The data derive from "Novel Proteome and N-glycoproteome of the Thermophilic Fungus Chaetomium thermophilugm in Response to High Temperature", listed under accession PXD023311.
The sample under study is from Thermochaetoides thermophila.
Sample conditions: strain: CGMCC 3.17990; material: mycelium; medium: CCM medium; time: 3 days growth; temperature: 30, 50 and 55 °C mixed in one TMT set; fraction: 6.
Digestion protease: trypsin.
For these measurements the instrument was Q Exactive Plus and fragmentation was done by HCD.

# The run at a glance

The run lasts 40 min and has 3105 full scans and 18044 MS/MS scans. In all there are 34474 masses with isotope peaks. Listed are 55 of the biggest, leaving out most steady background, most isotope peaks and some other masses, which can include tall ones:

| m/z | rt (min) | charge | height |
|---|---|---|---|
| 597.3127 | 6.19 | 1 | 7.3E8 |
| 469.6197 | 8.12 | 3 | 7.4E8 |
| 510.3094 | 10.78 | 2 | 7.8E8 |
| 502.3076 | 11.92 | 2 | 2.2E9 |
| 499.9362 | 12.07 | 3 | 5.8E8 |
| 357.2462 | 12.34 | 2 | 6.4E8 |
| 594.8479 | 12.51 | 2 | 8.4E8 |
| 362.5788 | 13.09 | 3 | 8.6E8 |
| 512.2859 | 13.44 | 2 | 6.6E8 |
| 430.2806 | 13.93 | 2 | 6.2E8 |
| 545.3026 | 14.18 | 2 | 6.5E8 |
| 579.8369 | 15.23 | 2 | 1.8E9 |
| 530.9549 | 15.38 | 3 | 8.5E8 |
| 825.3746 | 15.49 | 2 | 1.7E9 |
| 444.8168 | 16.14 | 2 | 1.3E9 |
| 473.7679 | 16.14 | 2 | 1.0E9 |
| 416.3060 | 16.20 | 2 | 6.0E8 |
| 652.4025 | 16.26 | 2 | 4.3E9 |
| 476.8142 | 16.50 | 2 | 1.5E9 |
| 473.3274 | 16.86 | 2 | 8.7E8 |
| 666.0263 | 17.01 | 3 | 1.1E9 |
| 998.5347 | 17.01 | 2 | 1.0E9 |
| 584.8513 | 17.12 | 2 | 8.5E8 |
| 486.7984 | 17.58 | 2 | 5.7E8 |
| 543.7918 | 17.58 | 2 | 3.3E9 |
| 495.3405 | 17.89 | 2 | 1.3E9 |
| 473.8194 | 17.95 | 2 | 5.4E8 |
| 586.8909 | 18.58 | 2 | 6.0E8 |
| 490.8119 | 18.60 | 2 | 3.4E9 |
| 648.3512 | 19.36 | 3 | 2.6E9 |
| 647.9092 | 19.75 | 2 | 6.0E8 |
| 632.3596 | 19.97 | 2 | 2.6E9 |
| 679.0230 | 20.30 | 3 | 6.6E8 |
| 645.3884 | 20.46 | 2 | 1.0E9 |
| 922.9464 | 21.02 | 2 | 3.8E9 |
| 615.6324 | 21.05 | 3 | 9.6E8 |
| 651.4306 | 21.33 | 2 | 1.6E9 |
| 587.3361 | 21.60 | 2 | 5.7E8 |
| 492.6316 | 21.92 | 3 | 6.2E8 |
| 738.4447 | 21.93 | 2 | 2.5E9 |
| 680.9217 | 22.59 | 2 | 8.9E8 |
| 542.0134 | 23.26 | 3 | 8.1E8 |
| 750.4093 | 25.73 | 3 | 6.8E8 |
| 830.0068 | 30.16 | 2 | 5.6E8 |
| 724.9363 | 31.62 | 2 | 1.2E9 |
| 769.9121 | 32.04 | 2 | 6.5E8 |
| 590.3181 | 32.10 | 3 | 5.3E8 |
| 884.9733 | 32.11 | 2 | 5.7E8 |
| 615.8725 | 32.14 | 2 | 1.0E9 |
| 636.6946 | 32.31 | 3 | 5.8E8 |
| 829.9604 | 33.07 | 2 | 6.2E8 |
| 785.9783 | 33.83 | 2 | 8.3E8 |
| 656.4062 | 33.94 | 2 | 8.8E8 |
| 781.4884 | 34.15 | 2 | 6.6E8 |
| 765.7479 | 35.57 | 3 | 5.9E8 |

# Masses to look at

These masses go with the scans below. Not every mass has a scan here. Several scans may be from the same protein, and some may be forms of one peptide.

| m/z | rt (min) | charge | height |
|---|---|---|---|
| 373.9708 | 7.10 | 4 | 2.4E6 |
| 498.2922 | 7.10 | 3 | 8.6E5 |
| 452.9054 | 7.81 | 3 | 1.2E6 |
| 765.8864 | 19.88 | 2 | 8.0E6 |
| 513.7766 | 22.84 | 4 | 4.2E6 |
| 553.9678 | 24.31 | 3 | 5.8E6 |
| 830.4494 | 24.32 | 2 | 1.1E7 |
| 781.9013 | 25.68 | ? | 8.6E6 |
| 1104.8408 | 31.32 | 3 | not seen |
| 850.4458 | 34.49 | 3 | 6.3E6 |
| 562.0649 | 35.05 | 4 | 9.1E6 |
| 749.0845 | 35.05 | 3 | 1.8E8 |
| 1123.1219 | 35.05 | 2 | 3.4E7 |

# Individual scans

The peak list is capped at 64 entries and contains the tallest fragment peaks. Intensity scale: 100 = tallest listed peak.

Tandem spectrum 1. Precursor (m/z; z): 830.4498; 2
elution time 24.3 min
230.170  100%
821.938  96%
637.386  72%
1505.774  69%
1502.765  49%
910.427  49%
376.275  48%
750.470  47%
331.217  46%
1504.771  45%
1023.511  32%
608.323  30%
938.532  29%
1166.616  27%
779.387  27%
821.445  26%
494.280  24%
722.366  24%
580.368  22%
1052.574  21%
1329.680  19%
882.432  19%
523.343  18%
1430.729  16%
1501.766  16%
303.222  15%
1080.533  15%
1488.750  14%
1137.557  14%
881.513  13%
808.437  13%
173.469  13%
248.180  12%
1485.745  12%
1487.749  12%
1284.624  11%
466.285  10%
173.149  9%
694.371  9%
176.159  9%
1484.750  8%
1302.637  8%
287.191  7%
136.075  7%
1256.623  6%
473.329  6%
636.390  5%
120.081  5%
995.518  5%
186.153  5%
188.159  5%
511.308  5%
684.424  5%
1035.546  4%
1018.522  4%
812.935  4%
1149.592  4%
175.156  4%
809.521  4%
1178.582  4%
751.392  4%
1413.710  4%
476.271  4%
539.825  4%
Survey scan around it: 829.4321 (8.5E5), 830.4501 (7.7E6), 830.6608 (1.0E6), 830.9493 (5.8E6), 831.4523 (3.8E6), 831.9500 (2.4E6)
Proposed sequence: [+229.1629]-TYNNGMLGGFK[+229.1629]
Match confidence: near certain, 99%
Fragment assignments:
230.170  100% "whole tag"
821.938  96% "precursor-17^2"
637.386  72% "y4"
1505.774  69% "unknown"
1502.765  49% "unknown"
910.427  49% "b6"
376.275  48% "y1"
750.470  47% "y5"
331.217  46% "b1"
1504.771  45% "unknown"
1023.511  32% "b7"
608.323  30% "b3"
938.532  29% "y7"
1166.616  27% "y9"
779.387  27% "b5"
821.445  26% "precursor-18^2"
494.280  24% "b2"
722.366  24% "b4"
580.368  22% "y3"
1052.574  21% "y8"
1329.680  19% "y10"
882.432  19% "a6"
523.343  18% "y2"
1430.729  16% "unknown"
1501.766  16% "unknown"
303.222  15% "a1"
1080.533  15% "b8"
1488.750  14% "unknown"
1137.557  14% "b9"
881.513  13% "y6"
808.437  13% "unknown"
173.469  13% "unknown"
248.180  12% "unknown"
1485.745  12% "unknown"
1487.749  12% "unknown"
1284.624  11% "b10"
466.285  10% "a2"
173.149  9% "unknown"
694.371  9% "a4"
176.159  9% "unknown"
1484.750  8% "unknown"
1302.637  8% "unknown"
287.191  7% "unknown"
136.075  7% "immonium Y"
1256.623  6% "a10"
473.329  6% "unknown"
636.390  5% "unknown"
120.081  5% "immonium F"
995.518  5% "a7"
186.153  5% "unknown"
188.159  5% "unknown"
511.308  5% "unknown"
684.424  5% "unknown"
1035.546  4% "y8-17"
1018.522  4% "unknown"
812.935  4% "unknown"
1149.592  4% "y9-17"
175.156  4% "unknown"
809.521  4% "unknown"
1178.582  4% "unknown"
751.392  4% "a5"
1413.710  4% "unknown"
476.271  4% "b2-18"
539.825  4% "unknown"

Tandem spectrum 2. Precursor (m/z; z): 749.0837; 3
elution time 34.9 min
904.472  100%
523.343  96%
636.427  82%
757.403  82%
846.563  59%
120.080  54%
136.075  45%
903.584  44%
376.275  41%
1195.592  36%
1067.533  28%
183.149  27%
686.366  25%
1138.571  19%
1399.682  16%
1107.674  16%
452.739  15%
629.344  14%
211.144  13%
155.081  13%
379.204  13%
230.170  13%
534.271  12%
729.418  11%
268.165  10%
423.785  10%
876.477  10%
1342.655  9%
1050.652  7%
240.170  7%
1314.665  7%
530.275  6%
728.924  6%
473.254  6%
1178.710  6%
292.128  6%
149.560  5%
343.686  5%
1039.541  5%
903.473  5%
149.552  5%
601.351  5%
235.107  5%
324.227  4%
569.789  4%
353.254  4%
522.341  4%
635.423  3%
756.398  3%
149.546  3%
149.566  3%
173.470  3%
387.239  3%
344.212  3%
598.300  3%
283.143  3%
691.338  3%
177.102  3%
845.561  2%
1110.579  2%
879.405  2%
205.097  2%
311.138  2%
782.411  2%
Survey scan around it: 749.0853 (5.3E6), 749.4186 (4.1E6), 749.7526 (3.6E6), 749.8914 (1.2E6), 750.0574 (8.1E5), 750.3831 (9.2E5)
Proposed sequence: [+229.1629]-NEGVGAFYAGFGPILFK[+229.1629]
Match confidence: near certain, 99%
Fragment assignments:
904.472  100% "b7"
523.343  96% "y2"
636.427  82% "y3"
757.403  82% "b6"
846.563  59% "y5"
120.080  54% "immonium F"
136.075  45% "immonium Y"
903.584  44% "y6"
376.275  41% "y1"
1195.592  36% "b10"
1067.533  28% "b8"
183.149  27% "internal PI-28"
686.366  25% "b5"
1138.571  19% "b9"
1399.682  16% "b12"
1107.674  16% "y8"
452.739  15% "unknown"
629.344  14% "b4"
211.144  13% "internal PI"
155.081  13% "internal GP"
379.204  13% "unknown"
230.170  13% "whole tag"
534.271  12% "unknown"
729.418  11% "unknown"
268.165  10% "internal GPI"
423.785  10% "y5^2"
876.477  10% "a7"
1342.655  9% "b11"
1050.652  7% "y7"
240.170  7% "unknown"
1314.665  7% "a11"
530.275  6% "b3"
728.924  6% "unknown"
473.254  6% "b2"
1178.710  6% "y9"
292.128  6% "internal YAG"
149.560  5% "unknown"
343.686  5% "unknown"
1039.541  5% "a8"
903.473  5% "unknown"
149.552  5% "unknown"
601.351  5% "a4"
235.107  5% "internal YA"
324.227  4% "internal PIL"
569.789  4% "unknown"
353.254  4% "unknown"
522.341  4% "unknown"
635.423  3% "unknown"
756.398  3% "unknown"
149.546  3% "unknown"
149.566  3% "unknown"
173.470  3% "unknown"
387.239  3% "unknown"
344.212  3% "b1"
598.300  3% "unknown"
283.143  3% "internal FY-28"
691.338  3% "unknown"
177.102  3% "internal GF-28"
845.561  2% "unknown"
1110.579  2% "a9"
879.405  2% "unknown"
205.097  2% "internal GF"
311.138  2% "internal FY"
782.411  2% "unknown"

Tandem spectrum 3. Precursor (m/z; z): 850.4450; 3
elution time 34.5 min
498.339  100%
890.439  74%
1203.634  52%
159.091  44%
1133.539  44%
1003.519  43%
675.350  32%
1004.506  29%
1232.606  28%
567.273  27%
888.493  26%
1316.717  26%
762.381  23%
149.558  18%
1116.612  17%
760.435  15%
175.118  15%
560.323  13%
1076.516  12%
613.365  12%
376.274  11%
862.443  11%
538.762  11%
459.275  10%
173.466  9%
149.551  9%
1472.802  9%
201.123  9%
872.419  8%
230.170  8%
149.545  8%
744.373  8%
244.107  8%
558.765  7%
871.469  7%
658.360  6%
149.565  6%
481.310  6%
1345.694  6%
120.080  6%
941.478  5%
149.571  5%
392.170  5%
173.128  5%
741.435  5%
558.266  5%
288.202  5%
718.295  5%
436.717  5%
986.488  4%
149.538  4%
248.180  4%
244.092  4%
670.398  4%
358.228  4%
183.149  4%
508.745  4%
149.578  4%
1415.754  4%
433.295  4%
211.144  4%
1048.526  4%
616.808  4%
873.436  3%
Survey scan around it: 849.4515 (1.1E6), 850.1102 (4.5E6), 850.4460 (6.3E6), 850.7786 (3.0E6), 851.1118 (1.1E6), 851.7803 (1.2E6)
Proposed sequence: [+229.1629]-GATTN[+0.9840]SQWGVISLDQFDPILR as its M+1 isotope
Match confidence: very likely, 90%
Fragment assignments:
498.339  100% "y4"
890.439  74% "b7"
1203.634  52% "y10"
159.091  44% "immonium W"
1133.539  44% "b9"
1003.519  43% "y8"
675.350  32% "b5"
1004.506  29% "unknown"
1232.606  28% "b10"
567.273  27% "unknown"
888.493  26% "y7"
1316.717  26% "y11"
762.381  23% "b6"
149.558  18% "unknown"
1116.612  17% "y9"
760.435  15% "y6"
175.118  15% "y1"
560.323  13% "b4"
1076.516  12% "b8"
613.365  12% "y5"
376.274  11% "unknown"
862.443  11% "a7"
538.762  11% "unknown"
459.275  10% "b3"
173.466  9% "unknown"
149.551  9% "unknown"
1472.802  9% "y13"
201.123  9% "internal IS"
872.419  8% "unknown"
230.170  8% "whole tag"
149.545  8% "unknown"
744.373  8% "b6-18"
244.107  8% "internal WG"
558.765  7% "unknown"
871.469  7% "y7-17"
658.360  6% "unknown"
149.565  6% "unknown"
481.310  6% "y4-17"
1345.694  6% "b11"
120.080  6% "immonium F"
941.478  5% "unknown"
149.571  5% "unknown"
392.170  5% "unknown"
173.128  5% "internal IS-28"
741.435  5% "unknown"
558.266  5% "unknown"
288.202  5% "y2"
718.295  5% "unknown"
436.717  5% "unknown"
986.488  4% "y8-17"
149.538  4% "unknown"
248.180  4% "unknown"
244.092  4% "internal DQ"
670.398  4% "unknown"
358.228  4% "b2"
183.149  4% "internal PI-28"
508.745  4% "unknown"
149.578  4% "unknown"
1415.754  4% "unknown"
433.295  4% "unknown"
211.144  4% "internal PI"
1048.526  4% "a8"
616.808  4% "unknown"
873.436  3% "unknown"

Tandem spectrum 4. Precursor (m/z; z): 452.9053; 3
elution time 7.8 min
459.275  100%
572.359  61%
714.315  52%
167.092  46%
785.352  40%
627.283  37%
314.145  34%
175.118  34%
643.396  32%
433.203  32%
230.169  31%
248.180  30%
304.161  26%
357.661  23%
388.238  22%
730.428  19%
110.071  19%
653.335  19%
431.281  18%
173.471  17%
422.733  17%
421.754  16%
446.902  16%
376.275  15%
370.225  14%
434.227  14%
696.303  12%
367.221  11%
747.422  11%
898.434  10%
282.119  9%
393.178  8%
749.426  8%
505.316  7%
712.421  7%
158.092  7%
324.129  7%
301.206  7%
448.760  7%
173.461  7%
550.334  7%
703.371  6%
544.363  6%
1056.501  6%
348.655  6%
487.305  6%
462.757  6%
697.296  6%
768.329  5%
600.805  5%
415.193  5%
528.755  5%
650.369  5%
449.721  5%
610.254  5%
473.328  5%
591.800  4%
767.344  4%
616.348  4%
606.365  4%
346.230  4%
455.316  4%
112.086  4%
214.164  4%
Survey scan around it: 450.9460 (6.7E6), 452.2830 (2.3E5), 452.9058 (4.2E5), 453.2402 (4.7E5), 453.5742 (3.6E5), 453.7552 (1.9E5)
Proposed sequence: [+229.1629]-ASALASH[+57.0215]EER
Match confidence: very likely, 90%
Fragment assignments:
459.275  100% "b3"
572.359  61% "b4"
714.315  52% "y5"
167.092  46% "unknown"
785.352  40% "y6"
627.283  37% "y4"
314.145  34% "y4^2"
175.118  34% "y1"
643.396  32% "b5"
433.203  32% "y3"
230.169  31% "whole tag"
248.180  30% "unknown"
304.161  26% "y2"
357.661  23% "y5^2"
388.238  22% "b2"
730.428  19% "b6"
110.071  19% "immonium H"
653.335  19% "unknown"
431.281  18% "a3"
173.471  17% "unknown"
422.733  17% "unknown"
421.754  16% "unknown"
446.902  16% "precursor-18^3"
376.275  15% "unknown"
370.225  14% "b2-18"
434.227  14% "unknown"
696.303  12% "y5-18"
367.221  11% "unknown"
747.422  11% "unknown"
898.434  10% "y7"
282.119  9% "internal SH[+57.0215]"
393.178  8% "y6^2"
749.426  8% "unknown"
505.316  7% "unknown"
712.421  7% "b6-18"
158.092  7% "y1-17"
324.129  7% "internal H[+57.0215]E"
301.206  7% "b1"
448.760  7% "unknown"
173.461  7% "unknown"
550.334  7% "unknown"
703.371  6% "unknown"
544.363  6% "a4"
1056.501  6% "y9"
348.655  6% "y5-18^2"
487.305  6% "unknown"
462.757  6% "b7^2"
697.296  6% "unknown"
768.329  5% "y6-17"
600.805  5% "unknown"
415.193  5% "y3-18"
528.755  5% "y9^2"
650.369  5% "unknown"
449.721  5% "y7^2"
610.254  5% "y4-17"
473.328  5% "unknown"
591.800  4% "b9^2"
767.344  4% "y6-18"
616.348  4% "unknown"
606.365  4% "unknown"
346.230  4% "unknown"
455.316  4% "unknown"
112.086  4% "immonium R-17"
214.164  4% "unknown"

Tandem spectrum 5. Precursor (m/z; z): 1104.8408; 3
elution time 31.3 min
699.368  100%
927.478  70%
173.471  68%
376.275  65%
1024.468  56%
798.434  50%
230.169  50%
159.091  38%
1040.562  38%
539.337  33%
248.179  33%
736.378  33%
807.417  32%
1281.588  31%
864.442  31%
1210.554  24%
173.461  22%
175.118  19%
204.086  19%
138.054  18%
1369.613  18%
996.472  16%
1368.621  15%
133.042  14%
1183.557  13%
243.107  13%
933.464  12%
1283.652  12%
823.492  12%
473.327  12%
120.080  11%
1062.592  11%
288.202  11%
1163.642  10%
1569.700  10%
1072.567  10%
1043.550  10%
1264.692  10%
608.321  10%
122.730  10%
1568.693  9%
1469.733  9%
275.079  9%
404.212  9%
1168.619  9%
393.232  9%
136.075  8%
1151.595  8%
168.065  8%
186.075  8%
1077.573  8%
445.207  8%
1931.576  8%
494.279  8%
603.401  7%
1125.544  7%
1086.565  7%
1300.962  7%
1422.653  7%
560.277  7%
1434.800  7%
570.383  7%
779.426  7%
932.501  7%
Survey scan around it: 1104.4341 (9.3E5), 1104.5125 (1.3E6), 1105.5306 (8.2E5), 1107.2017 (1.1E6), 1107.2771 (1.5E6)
Proposed sequence: [+229.1629]-YTNQAGC[+57.0215]WASAENC[+57.0215]WN[+0.9840]QLEVC[+57.0215]YK[+229.1629] as its M+1 isotope
Match confidence: likely, 70%
Also possible: [+229.1629]-YTNQAGC[+57.0215]WASAENC[+57.0215]WNQLEVC[+57.0215]YK[+229.1629] as its M+2 isotope (long shot, 20%)
Fragment assignments under the best match:
699.368  100% "y3"
927.478  70% "y5"
173.471  68% "unknown"
376.275  65% "y1"
1024.468  56% "b7"
798.434  50% "y4"
230.169  50% "whole tag"
159.091  38% "immonium W"
1040.562  38% "y6"
539.337  33% "y2"
248.179  33% "unknown"
736.378  33% "b4"
807.417  32% "b5"
1281.588  31% "b9"
864.442  31% "b6"
1210.554  24% "b8"
173.461  22% "unknown"
175.118  19% "unknown"
204.086  19% "unknown"
138.054  18% "unknown"
1369.613  18% "b10 iso1"
996.472  16% "a7"
1368.621  15% "b10"
133.042  14% "immonium C(cam)"
1183.557  13% "unknown"
243.107  13% "internal NQ"
933.464  12% "unknown"
1283.652  12% "y8"
823.492  12% "unknown"
473.327  12% "unknown"
120.080  11% "unknown"
1062.592  11% "unknown"
288.202  11% "unknown"
1163.642  10% "unknown"
1569.700  10% "b12 iso1"
1072.567  10% "unknown"
1043.550  10% "unknown"
1264.692  10% "unknown"
608.321  10% "b3"
122.730  10% "unknown"
1568.693  9% "b12"
1469.733  9% "y9"
275.079  9% "internal NC[+57.0215]"
404.212  9% "unknown"
1168.619  9% "y7"
393.232  9% "b1"
136.075  8% "immonium Y"
1151.595  8% "y7-17"
168.065  8% "unknown"
186.075  8% "unknown"
1077.573  8% "unknown"
445.207  8% "unknown"
1931.576  8% "unknown"
494.279  8% "b2"
603.401  7% "unknown"
1125.544  7% "unknown"
1086.565  7% "unknown"
1300.962  7% "unknown"
1422.653  7% "unknown"
560.277  7% "unknown"
1434.800  7% "unknown"
570.383  7% "unknown"
779.426  7% "a5"
932.501  7% "unknown"

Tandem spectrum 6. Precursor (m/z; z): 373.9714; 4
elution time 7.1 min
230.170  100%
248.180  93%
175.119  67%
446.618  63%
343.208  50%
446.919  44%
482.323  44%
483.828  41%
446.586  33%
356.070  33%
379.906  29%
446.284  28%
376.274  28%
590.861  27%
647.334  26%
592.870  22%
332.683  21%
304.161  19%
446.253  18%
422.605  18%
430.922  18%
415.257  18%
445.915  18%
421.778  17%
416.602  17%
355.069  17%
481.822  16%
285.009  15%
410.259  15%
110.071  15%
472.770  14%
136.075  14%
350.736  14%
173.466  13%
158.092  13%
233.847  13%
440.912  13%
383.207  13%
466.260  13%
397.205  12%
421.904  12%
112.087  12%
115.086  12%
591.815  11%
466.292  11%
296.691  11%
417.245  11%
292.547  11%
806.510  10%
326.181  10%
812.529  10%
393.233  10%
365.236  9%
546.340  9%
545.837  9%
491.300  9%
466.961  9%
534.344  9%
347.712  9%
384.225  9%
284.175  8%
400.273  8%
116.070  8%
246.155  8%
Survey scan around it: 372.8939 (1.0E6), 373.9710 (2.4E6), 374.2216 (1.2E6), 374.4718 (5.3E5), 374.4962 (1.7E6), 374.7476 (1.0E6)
Proposed sequence: [+229.1629]-YRDEK[+229.1629]PAR
Match confidence: near certain, 99%
Fragment assignments:
230.170  100% "whole tag"
248.180  93% "unknown"
175.119  67% "y1"
446.618  63% "unknown"
343.208  50% "y3"
446.919  44% "unknown"
482.323  44% "unknown"
483.828  41% "unknown"
446.586  33% "unknown"
356.070  33% "unknown"
379.906  29% "unknown"
446.284  28% "unknown"
376.274  28% "unknown"
590.861  27% "unknown"
647.334  26% "b3-17"
592.870  22% "unknown"
332.683  21% "b3^2"
304.161  19% "unknown"
446.253  18% "unknown"
422.605  18% "unknown"
430.922  18% "unknown"
415.257  18% "y5^2"
445.915  18% "unknown"
421.778  17% "unknown"
416.602  17% "unknown"
355.069  17% "unknown"
481.822  16% "unknown"
285.009  15% "unknown"
410.259  15% "unknown"
110.071  15% "unknown"
472.770  14% "y6^2"
136.075  14% "immonium Y"
350.736  14% "y4^2"
173.466  13% "unknown"
158.092  13% "y1-17"
233.847  13% "unknown"
440.912  13% "unknown"
383.207  13% "unknown"
466.260  13% "unknown"
397.205  12% "b4^2"
421.904  12% "unknown"
112.087  12% "immonium R-17"
115.086  12% "unknown"
591.815  11% "unknown"
466.292  11% "unknown"
296.691  11% "unknown"
417.245  11% "unknown"
292.547  11% "unknown"
806.510  10% "unknown"
326.181  10% "y3-17"
812.529  10% "unknown"
393.233  10% "b1"
365.236  9% "a1"
546.340  9% "unknown"
545.837  9% "unknown"
491.300  9% "unknown"
466.961  9% "unknown"
534.344  9% "unknown"
347.712  9% "unknown"
384.225  9% "b5^3"
284.175  8% "unknown"
400.273  8% "unknown"
116.070  8% "unknown"
246.155  8% "y2"

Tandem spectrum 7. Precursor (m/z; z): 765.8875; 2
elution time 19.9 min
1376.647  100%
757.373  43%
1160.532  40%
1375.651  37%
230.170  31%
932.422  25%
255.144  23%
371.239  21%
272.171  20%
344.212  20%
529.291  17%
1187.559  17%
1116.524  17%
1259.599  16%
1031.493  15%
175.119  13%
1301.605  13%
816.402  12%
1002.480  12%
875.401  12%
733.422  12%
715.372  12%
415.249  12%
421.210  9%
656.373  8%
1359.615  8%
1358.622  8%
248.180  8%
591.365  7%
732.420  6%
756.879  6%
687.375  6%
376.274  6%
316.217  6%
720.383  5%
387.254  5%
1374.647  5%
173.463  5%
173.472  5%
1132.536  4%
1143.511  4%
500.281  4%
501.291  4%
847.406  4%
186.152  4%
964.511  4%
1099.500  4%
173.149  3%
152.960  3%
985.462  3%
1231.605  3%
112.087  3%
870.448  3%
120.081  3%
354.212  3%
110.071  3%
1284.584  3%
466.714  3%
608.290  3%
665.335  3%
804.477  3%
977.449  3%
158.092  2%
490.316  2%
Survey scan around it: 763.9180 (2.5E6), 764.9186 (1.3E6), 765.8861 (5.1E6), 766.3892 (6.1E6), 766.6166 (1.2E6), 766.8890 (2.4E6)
Proposed sequence: [+229.1629]-NANWC[+57.0215]GVEVPR
Match confidence: near certain, 99%
Fragment assignments:
1376.647  100% "unknown"
757.373  43% "precursor-17^2"
1160.532  40% "b8"
1375.651  37% "unknown"
230.170  31% "whole tag"
932.422  25% "b6"
255.144  23% "y2-17"
371.239  21% "y3"
272.171  20% "y2"
344.212  20% "b1"
529.291  17% "b3"
1187.559  17% "y10"
1116.524  17% "y9"
1259.599  16% "b9"
1031.493  15% "b7"
175.119  13% "y1"
1301.605  13% "unknown"
816.402  12% "y7"
1002.480  12% "y8"
875.401  12% "b5"
733.422  12% "unknown"
715.372  12% "b4"
415.249  12% "b2"
421.210  9% "unknown"
656.373  8% "y6"
1359.615  8% "unknown"
1358.622  8% "unknown"
248.180  8% "unknown"
591.365  7% "unknown"
732.420  6% "unknown"
756.879  6% "precursor-18^2"
687.375  6% "a4"
376.274  6% "unknown"
316.217  6% "a1"
720.383  5% "unknown"
387.254  5% "a2"
1374.647  5% "unknown"
173.463  5% "unknown"
173.472  5% "unknown"
1132.536  4% "a8"
1143.511  4% "b8-17"
500.281  4% "y4"
501.291  4% "unknown"
847.406  4% "a5"
186.152  4% "unknown"
964.511  4% "unknown"
1099.500  4% "y9-17"
173.149  3% "unknown"
152.960  3% "unknown"
985.462  3% "y8-17"
1231.605  3% "a9"
112.087  3% "immonium R-17"
870.448  3% "unknown"
120.081  3% "unknown"
354.212  3% "y3-17"
110.071  3% "unknown"
1284.584  3% "unknown"
466.714  3% "unknown"
608.290  3% "unknown"
665.335  3% "unknown"
804.477  3% "unknown"
977.449  3% "unknown"
158.092  2% "y1-17"
490.316  2% "unknown"

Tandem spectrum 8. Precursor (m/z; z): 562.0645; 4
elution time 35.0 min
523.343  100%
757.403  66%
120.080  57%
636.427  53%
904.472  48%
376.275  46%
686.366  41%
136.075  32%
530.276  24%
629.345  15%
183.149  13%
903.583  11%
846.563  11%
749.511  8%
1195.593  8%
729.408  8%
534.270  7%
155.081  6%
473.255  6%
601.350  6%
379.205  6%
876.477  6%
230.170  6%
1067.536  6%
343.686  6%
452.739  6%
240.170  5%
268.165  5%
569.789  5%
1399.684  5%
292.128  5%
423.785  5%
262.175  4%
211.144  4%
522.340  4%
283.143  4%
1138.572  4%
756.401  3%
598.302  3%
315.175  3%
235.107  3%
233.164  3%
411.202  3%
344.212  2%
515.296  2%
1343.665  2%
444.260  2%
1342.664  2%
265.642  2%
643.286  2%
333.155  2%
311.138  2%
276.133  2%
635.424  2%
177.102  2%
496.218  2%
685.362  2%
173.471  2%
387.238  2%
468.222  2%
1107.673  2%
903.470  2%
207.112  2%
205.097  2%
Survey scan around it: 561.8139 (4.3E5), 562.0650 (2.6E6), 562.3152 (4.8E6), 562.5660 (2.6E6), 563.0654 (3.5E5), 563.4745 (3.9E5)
Same neutral mass as scan 2, at another charge and at about the same time. Recurring here: scan 2's b12, y1, y2, y3, y5, y5^2, y6 and y8.
Proposed sequence: [+229.1629]-NEGVGAFYAGFGPILFK[+229.1629]
Match confidence: near certain, 99%
Fragment assignments:
523.343  100% "y2"
757.403  66% "b6"
120.080  57% "immonium F"
636.427  53% "y3"
904.472  48% "b7"
376.275  46% "y1"
686.366  41% "b5"
136.075  32% "immonium Y"
530.276  24% "b3"
629.345  15% "b4"
183.149  13% "internal PI-28"
903.583  11% "y6"
846.563  11% "y5"
749.511  8% "y4"
1195.593  8% "b10"
729.408  8% "a6"
534.270  7% "unknown"
155.081  6% "internal GP"
473.255  6% "b2"
601.350  6% "a4"
379.205  6% "unknown"
876.477  6% "a7"
230.170  6% "whole tag"
1067.536  6% "b8"
343.686  6% "unknown"
452.739  6% "unknown"
240.170  5% "unknown"
268.165  5% "internal GPI"
569.789  5% "unknown"
1399.684  5% "b12"
292.128  5% "internal YAG"
423.785  5% "y5^2"
262.175  4% "y2^2"
211.144  4% "internal PI"
522.340  4% "unknown"
283.143  4% "internal FY-28"
1138.572  4% "b9"
756.401  3% "unknown"
598.302  3% "unknown"
315.175  3% "unknown"
235.107  3% "internal YA"
233.164  3% "unknown"
411.202  3% "unknown"
344.212  2% "b1"
515.296  2% "unknown"
1343.665  2% "b11 iso1"
444.260  2% "unknown"
1342.664  2% "b11"
265.642  2% "unknown"
643.286  2% "unknown"
333.155  2% "internal AGFG"
311.138  2% "internal FY"
276.133  2% "internal GAF"
635.424  2% "unknown"
177.102  2% "internal GF-28"
496.218  2% "unknown"
685.362  2% "unknown"
173.471  2% "unknown"
387.238  2% "unknown"
468.222  2% "unknown"
1107.673  2% "y8"
903.470  2% "unknown"
207.112  2% "internal YA-28"
205.097  2% "internal GF"

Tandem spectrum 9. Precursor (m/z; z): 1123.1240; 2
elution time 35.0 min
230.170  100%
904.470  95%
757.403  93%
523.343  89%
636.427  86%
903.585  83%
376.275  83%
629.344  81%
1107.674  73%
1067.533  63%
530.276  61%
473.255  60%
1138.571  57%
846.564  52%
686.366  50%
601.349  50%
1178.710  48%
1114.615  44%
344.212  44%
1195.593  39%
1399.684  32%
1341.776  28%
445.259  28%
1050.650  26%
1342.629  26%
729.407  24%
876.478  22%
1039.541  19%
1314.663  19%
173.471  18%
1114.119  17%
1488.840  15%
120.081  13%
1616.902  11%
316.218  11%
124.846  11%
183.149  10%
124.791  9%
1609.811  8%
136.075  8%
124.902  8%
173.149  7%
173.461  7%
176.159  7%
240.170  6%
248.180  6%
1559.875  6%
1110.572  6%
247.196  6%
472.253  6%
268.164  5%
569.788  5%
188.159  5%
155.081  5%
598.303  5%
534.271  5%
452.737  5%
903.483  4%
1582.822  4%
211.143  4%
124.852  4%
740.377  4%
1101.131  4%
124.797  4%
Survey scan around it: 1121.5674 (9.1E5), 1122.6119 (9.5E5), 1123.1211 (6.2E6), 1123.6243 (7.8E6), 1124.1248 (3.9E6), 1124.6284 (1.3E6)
The same neutral mass as scan 2, in a different charge state and at about the same time. Shared peaks include that scan's y1, y2, y3, y5, y6, y7, y8 and y9.
Proposed sequence: [+229.1629]-NEGVGAFYAGFGPILFK[+229.1629]
Match confidence: near certain, 99%
Fragment assignments:
230.170  100% "whole tag"
904.470  95% "b7"
757.403  93% "b6"
523.343  89% "y2"
636.427  86% "y3"
903.585  83% "y6"
376.275  83% "y1"
629.344  81% "b4"
1107.674  73% "y8"
1067.533  63% "b8"
530.276  61% "b3"
473.255  60% "b2"
1138.571  57% "b9"
846.564  52% "y5"
686.366  50% "b5"
601.349  50% "a4"
1178.710  48% "y9"
1114.615  44% "precursor-17^2"
344.212  44% "b1"
1195.593  39% "b10"
1399.684  32% "b12"
1341.776  28% "y10"
445.259  28% "a2"
1050.650  26% "y7"
1342.629  26% "unknown"
729.407  24% "a6"
876.478  22% "a7"
1039.541  19% "a8"
1314.663  19% "unknown"
173.471  18% "unknown"
1114.119  17% "precursor-18^2"
1488.840  15% "y11"
120.081  13% "immonium F"
1616.902  11% "y13"
316.218  11% "a1"
124.846  11% "unknown"
183.149  10% "internal PI-28"
124.791  9% "unknown"
1609.811  8% "b14"
136.075  8% "immonium Y"
124.902  8% "unknown"
173.149  7% "unknown"
173.461  7% "unknown"
176.159  7% "unknown"
240.170  6% "unknown"
248.180  6% "unknown"
1559.875  6% "y12"
1110.572  6% "a9"
247.196  6% "unknown"
472.253  6% "unknown"
268.164  5% "internal GPI"
569.788  5% "unknown"
188.159  5% "unknown"
155.081  5% "internal GP"
598.303  5% "unknown"
534.271  5% "unknown"
452.737  5% "unknown"
903.483  4% "unknown"
1582.822  4% "unknown"
211.143  4% "internal PI"
124.852  4% "unknown"
740.377  4% "b6-17"
1101.131  4% "unknown"
124.797  4% "unknown"

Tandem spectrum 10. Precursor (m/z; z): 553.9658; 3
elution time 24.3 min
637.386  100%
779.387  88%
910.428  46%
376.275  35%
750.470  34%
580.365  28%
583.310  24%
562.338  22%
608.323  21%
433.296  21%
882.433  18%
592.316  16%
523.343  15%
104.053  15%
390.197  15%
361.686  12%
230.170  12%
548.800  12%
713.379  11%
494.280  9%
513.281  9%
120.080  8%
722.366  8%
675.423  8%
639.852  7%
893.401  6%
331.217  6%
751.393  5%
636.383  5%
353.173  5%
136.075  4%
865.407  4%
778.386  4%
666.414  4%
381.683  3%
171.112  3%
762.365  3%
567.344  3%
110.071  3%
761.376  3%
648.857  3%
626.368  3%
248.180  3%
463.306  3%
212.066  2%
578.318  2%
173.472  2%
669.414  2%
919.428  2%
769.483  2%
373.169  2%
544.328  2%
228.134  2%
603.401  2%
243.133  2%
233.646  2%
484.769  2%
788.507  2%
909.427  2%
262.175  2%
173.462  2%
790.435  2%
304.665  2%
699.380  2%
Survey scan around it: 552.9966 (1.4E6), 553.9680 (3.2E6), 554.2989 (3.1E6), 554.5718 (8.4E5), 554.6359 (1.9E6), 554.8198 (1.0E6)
The same neutral mass as scan 1, in a different charge state and at about the same time. The peaks in common include that scan's b4, b5, b6, y1, y2, y3, y4 and y5.
Proposed sequence: [+229.1629]-TYNNGMLGGFK[+229.1629]
Match confidence: near certain, 99%
Fragment assignments:
637.386  100% "y4"
779.387  88% "b5"
910.428  46% "b6"
376.275  35% "y1"
750.470  34% "y5"
580.365  28% "y3"
583.310  24% "unknown"
562.338  22% "unknown"
608.323  21% "b3"
433.296  21% "unknown"
882.433  18% "a6"
592.316  16% "unknown"
523.343  15% "y2"
104.053  15% "immonium M"
390.197  15% "unknown"
361.686  12% "unknown"
230.170  12% "whole tag"
548.800  12% "unknown"
713.379  11% "unknown"
494.280  9% "b2"
513.281  9% "unknown"
120.080  8% "immonium F"
722.366  8% "b4"
675.423  8% "unknown"
639.852  7% "unknown"
893.401  6% "b6-17"
331.217  6% "b1"
751.393  5% "a5"
636.383  5% "unknown"
353.173  5% "unknown"
136.075  4% "immonium Y"
865.407  4% "unknown"
778.386  4% "unknown"
666.414  4% "unknown"
381.683  3% "unknown"
171.112  3% "internal LG"
762.365  3% "b5-17"
567.344  3% "unknown"
110.071  3% "unknown"
761.376  3% "b5-18"
648.857  3% "unknown"
626.368  3% "unknown"
248.180  3% "unknown"
463.306  3% "unknown"
212.066  2% "unknown"
578.318  2% "unknown"
173.472  2% "unknown"
669.414  2% "unknown"
919.428  2% "unknown"
769.483  2% "unknown"
373.169  2% "unknown"
544.328  2% "unknown"
228.134  2% "internal LGG"
603.401  2% "unknown"
243.133  2% "unknown"
233.646  2% "unknown"
484.769  2% "unknown"
788.507  2% "unknown"
909.427  2% "unknown"
262.175  2% "y2^2"
173.462  2% "unknown"
790.435  2% "unknown"
304.665  2% "unknown"
699.380  2% "unknown"

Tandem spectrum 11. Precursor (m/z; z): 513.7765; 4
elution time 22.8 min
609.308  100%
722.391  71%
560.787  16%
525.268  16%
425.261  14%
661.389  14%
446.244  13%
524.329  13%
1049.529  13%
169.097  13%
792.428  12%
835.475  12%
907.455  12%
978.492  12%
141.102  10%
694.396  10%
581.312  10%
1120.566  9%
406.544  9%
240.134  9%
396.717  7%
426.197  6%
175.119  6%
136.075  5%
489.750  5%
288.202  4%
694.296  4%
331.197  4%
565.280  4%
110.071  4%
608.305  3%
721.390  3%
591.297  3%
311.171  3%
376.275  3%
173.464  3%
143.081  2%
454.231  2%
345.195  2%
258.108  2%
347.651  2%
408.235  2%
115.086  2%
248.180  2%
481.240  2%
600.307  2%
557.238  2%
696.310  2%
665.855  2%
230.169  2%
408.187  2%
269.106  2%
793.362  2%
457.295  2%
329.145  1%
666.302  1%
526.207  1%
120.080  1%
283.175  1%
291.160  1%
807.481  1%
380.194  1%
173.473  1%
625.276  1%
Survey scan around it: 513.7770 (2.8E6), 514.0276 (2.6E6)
Proposed sequence: [+229.1629]-DTYILPAAADMHVHLR
Match confidence: near certain, 99%
Fragment assignments:
609.308  100% "b3"
722.391  71% "b4"
560.787  16% "y10^2"
525.268  16% "y9^2"
425.261  14% "y3"
661.389  14% "y5"
446.244  13% "b2"
524.329  13% "y4"
1049.529  13% "y9"
169.097  13% "internal PA"
792.428  12% "y6"
835.475  12% "b5"
907.455  12% "y7"
978.492  12% "y8"
141.102  10% "internal PA-28"
694.396  10% "a4"
581.312  10% "a3"
1120.566  9% "y10"
406.544  9% "y11^3"
240.134  9% "internal PAA"
396.717  7% "y6^2"
426.197  6% "internal PAAAD"
175.119  6% "y1"
136.075  5% "immonium Y"
489.750  5% "y8^2"
288.202  4% "y2"
694.296  4% "unknown"
331.197  4% "y5^2"
565.280  4% "unknown"
110.071  4% "immonium H"
608.305  3% "unknown"
721.390  3% "unknown"
591.297  3% "b3-18"
311.171  3% "internal PAAA"
376.275  3% "unknown"
173.464  3% "unknown"
143.081  2% "internal AA"
454.231  2% "y7^2"
345.195  2% "b1"
258.108  2% "internal AAD"
347.651  2% "unknown"
408.235  2% "y3-17"
115.086  2% "internal AA-28"
248.180  2% "unknown"
481.240  2% "y8-17^2"
600.307  2% "y11-18^2"
557.238  2% "internal PAAADM"
696.310  2% "unknown"
665.855  2% "y12^2"
230.169  2% "whole tag"
408.187  2% "unknown"
269.106  2% "internal MH"
793.362  2% "unknown"
457.295  2% "unknown"
329.145  1% "internal AAAD"
666.302  1% "unknown"
526.207  1% "unknown"
120.080  1% "unknown"
283.175  1% "unknown"
291.160  1% "unknown"
807.481  1% "a5"
380.194  1% "unknown"
173.473  1% "unknown"
625.276  1% "unknown"

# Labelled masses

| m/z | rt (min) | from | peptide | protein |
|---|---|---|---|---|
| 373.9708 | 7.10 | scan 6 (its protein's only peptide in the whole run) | [+229.1629]-YRDEK[+229.1629]PAR | Endosomal spry domain-containing protein (G0SGZ8) (rests on one peptide) |
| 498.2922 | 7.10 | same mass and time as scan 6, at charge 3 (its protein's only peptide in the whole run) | [+229.1629]-YRDEK[+229.1629]PAR | Endosomal spry domain-containing protein (G0SGZ8) (rests on one peptide) |
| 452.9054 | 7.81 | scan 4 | [+229.1629]-ASALASH[+57.0215]EER | Uncharacterized protein (G0S647) |
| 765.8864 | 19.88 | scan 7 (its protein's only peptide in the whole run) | [+229.1629]-NANWC[+57.0215]GVEVPR | lytic cellulose monooxygenase (C4-dehydrogenating) (G0S4L0) (rests on one peptide) |
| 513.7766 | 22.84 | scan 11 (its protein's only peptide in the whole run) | [+229.1629]-DTYILPAAADMHVHLR | dihydroorotase (G0SED9) (rests on one peptide) |
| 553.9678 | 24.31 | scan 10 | [+229.1629]-TYNNGMLGGFK[+229.1629] | Putative mitochondrial phosphate carrier protein (G0RY88) |
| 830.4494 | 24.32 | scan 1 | [+229.1629]-TYNNGMLGGFK[+229.1629] | Putative mitochondrial phosphate carrier protein (G0RY88) |
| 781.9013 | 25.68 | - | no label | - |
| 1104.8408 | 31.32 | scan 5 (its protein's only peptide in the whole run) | [+229.1629]-YTNQAGC[+57.0215]WASAENC[+57.0215]WN[+0.9840]QLEVC[+57.0215]YK[+229.1629] as its M+1 isotope (uncertain) | lytic cellulose monooxygenase (C4-dehydrogenating) (G0S4L0) (rests on one peptide) |
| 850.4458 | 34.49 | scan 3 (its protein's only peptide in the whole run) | [+229.1629]-GATTN[+0.9840]SQWGVISLDQFDPILR as its M+1 isotope | dihydroorotase (G0SED9) (rests on one peptide) |
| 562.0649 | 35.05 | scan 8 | [+229.1629]-NEGVGAFYAGFGPILFK[+229.1629] | Putative mitochondrial phosphate carrier protein (G0RY88) |
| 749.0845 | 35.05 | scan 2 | [+229.1629]-NEGVGAFYAGFGPILFK[+229.1629] | Putative mitochondrial phosphate carrier protein (G0RY88) |
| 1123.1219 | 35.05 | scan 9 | [+229.1629]-NEGVGAFYAGFGPILFK[+229.1629] | Putative mitochondrial phosphate carrier protein (G0RY88) |

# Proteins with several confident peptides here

- Scans 1, 2, 8, 9 and 10: 2 peptides of Putative mitochondrial phosphate carrier protein (CTHT_0005820, G0RY88, Chaetomium thermophilum). These scans cover residues 49-59 and 161-177 of its 293 residues.
- Scans 3 and 11: 2 peptides of dihydroorotase (CTHT_0063400, G0SED9, Chaetomium thermophilum). These scans cover residues 5-20 and 107-127 of its 358 residues.
- Scans 5 and 7: 2 peptides of lytic cellulose monooxygenase (C4-dehydrogenating) (CTHT_0031380, G0S4L0, Chaetomium thermophilum). These scans cover residues 280-313 of its 465 residues.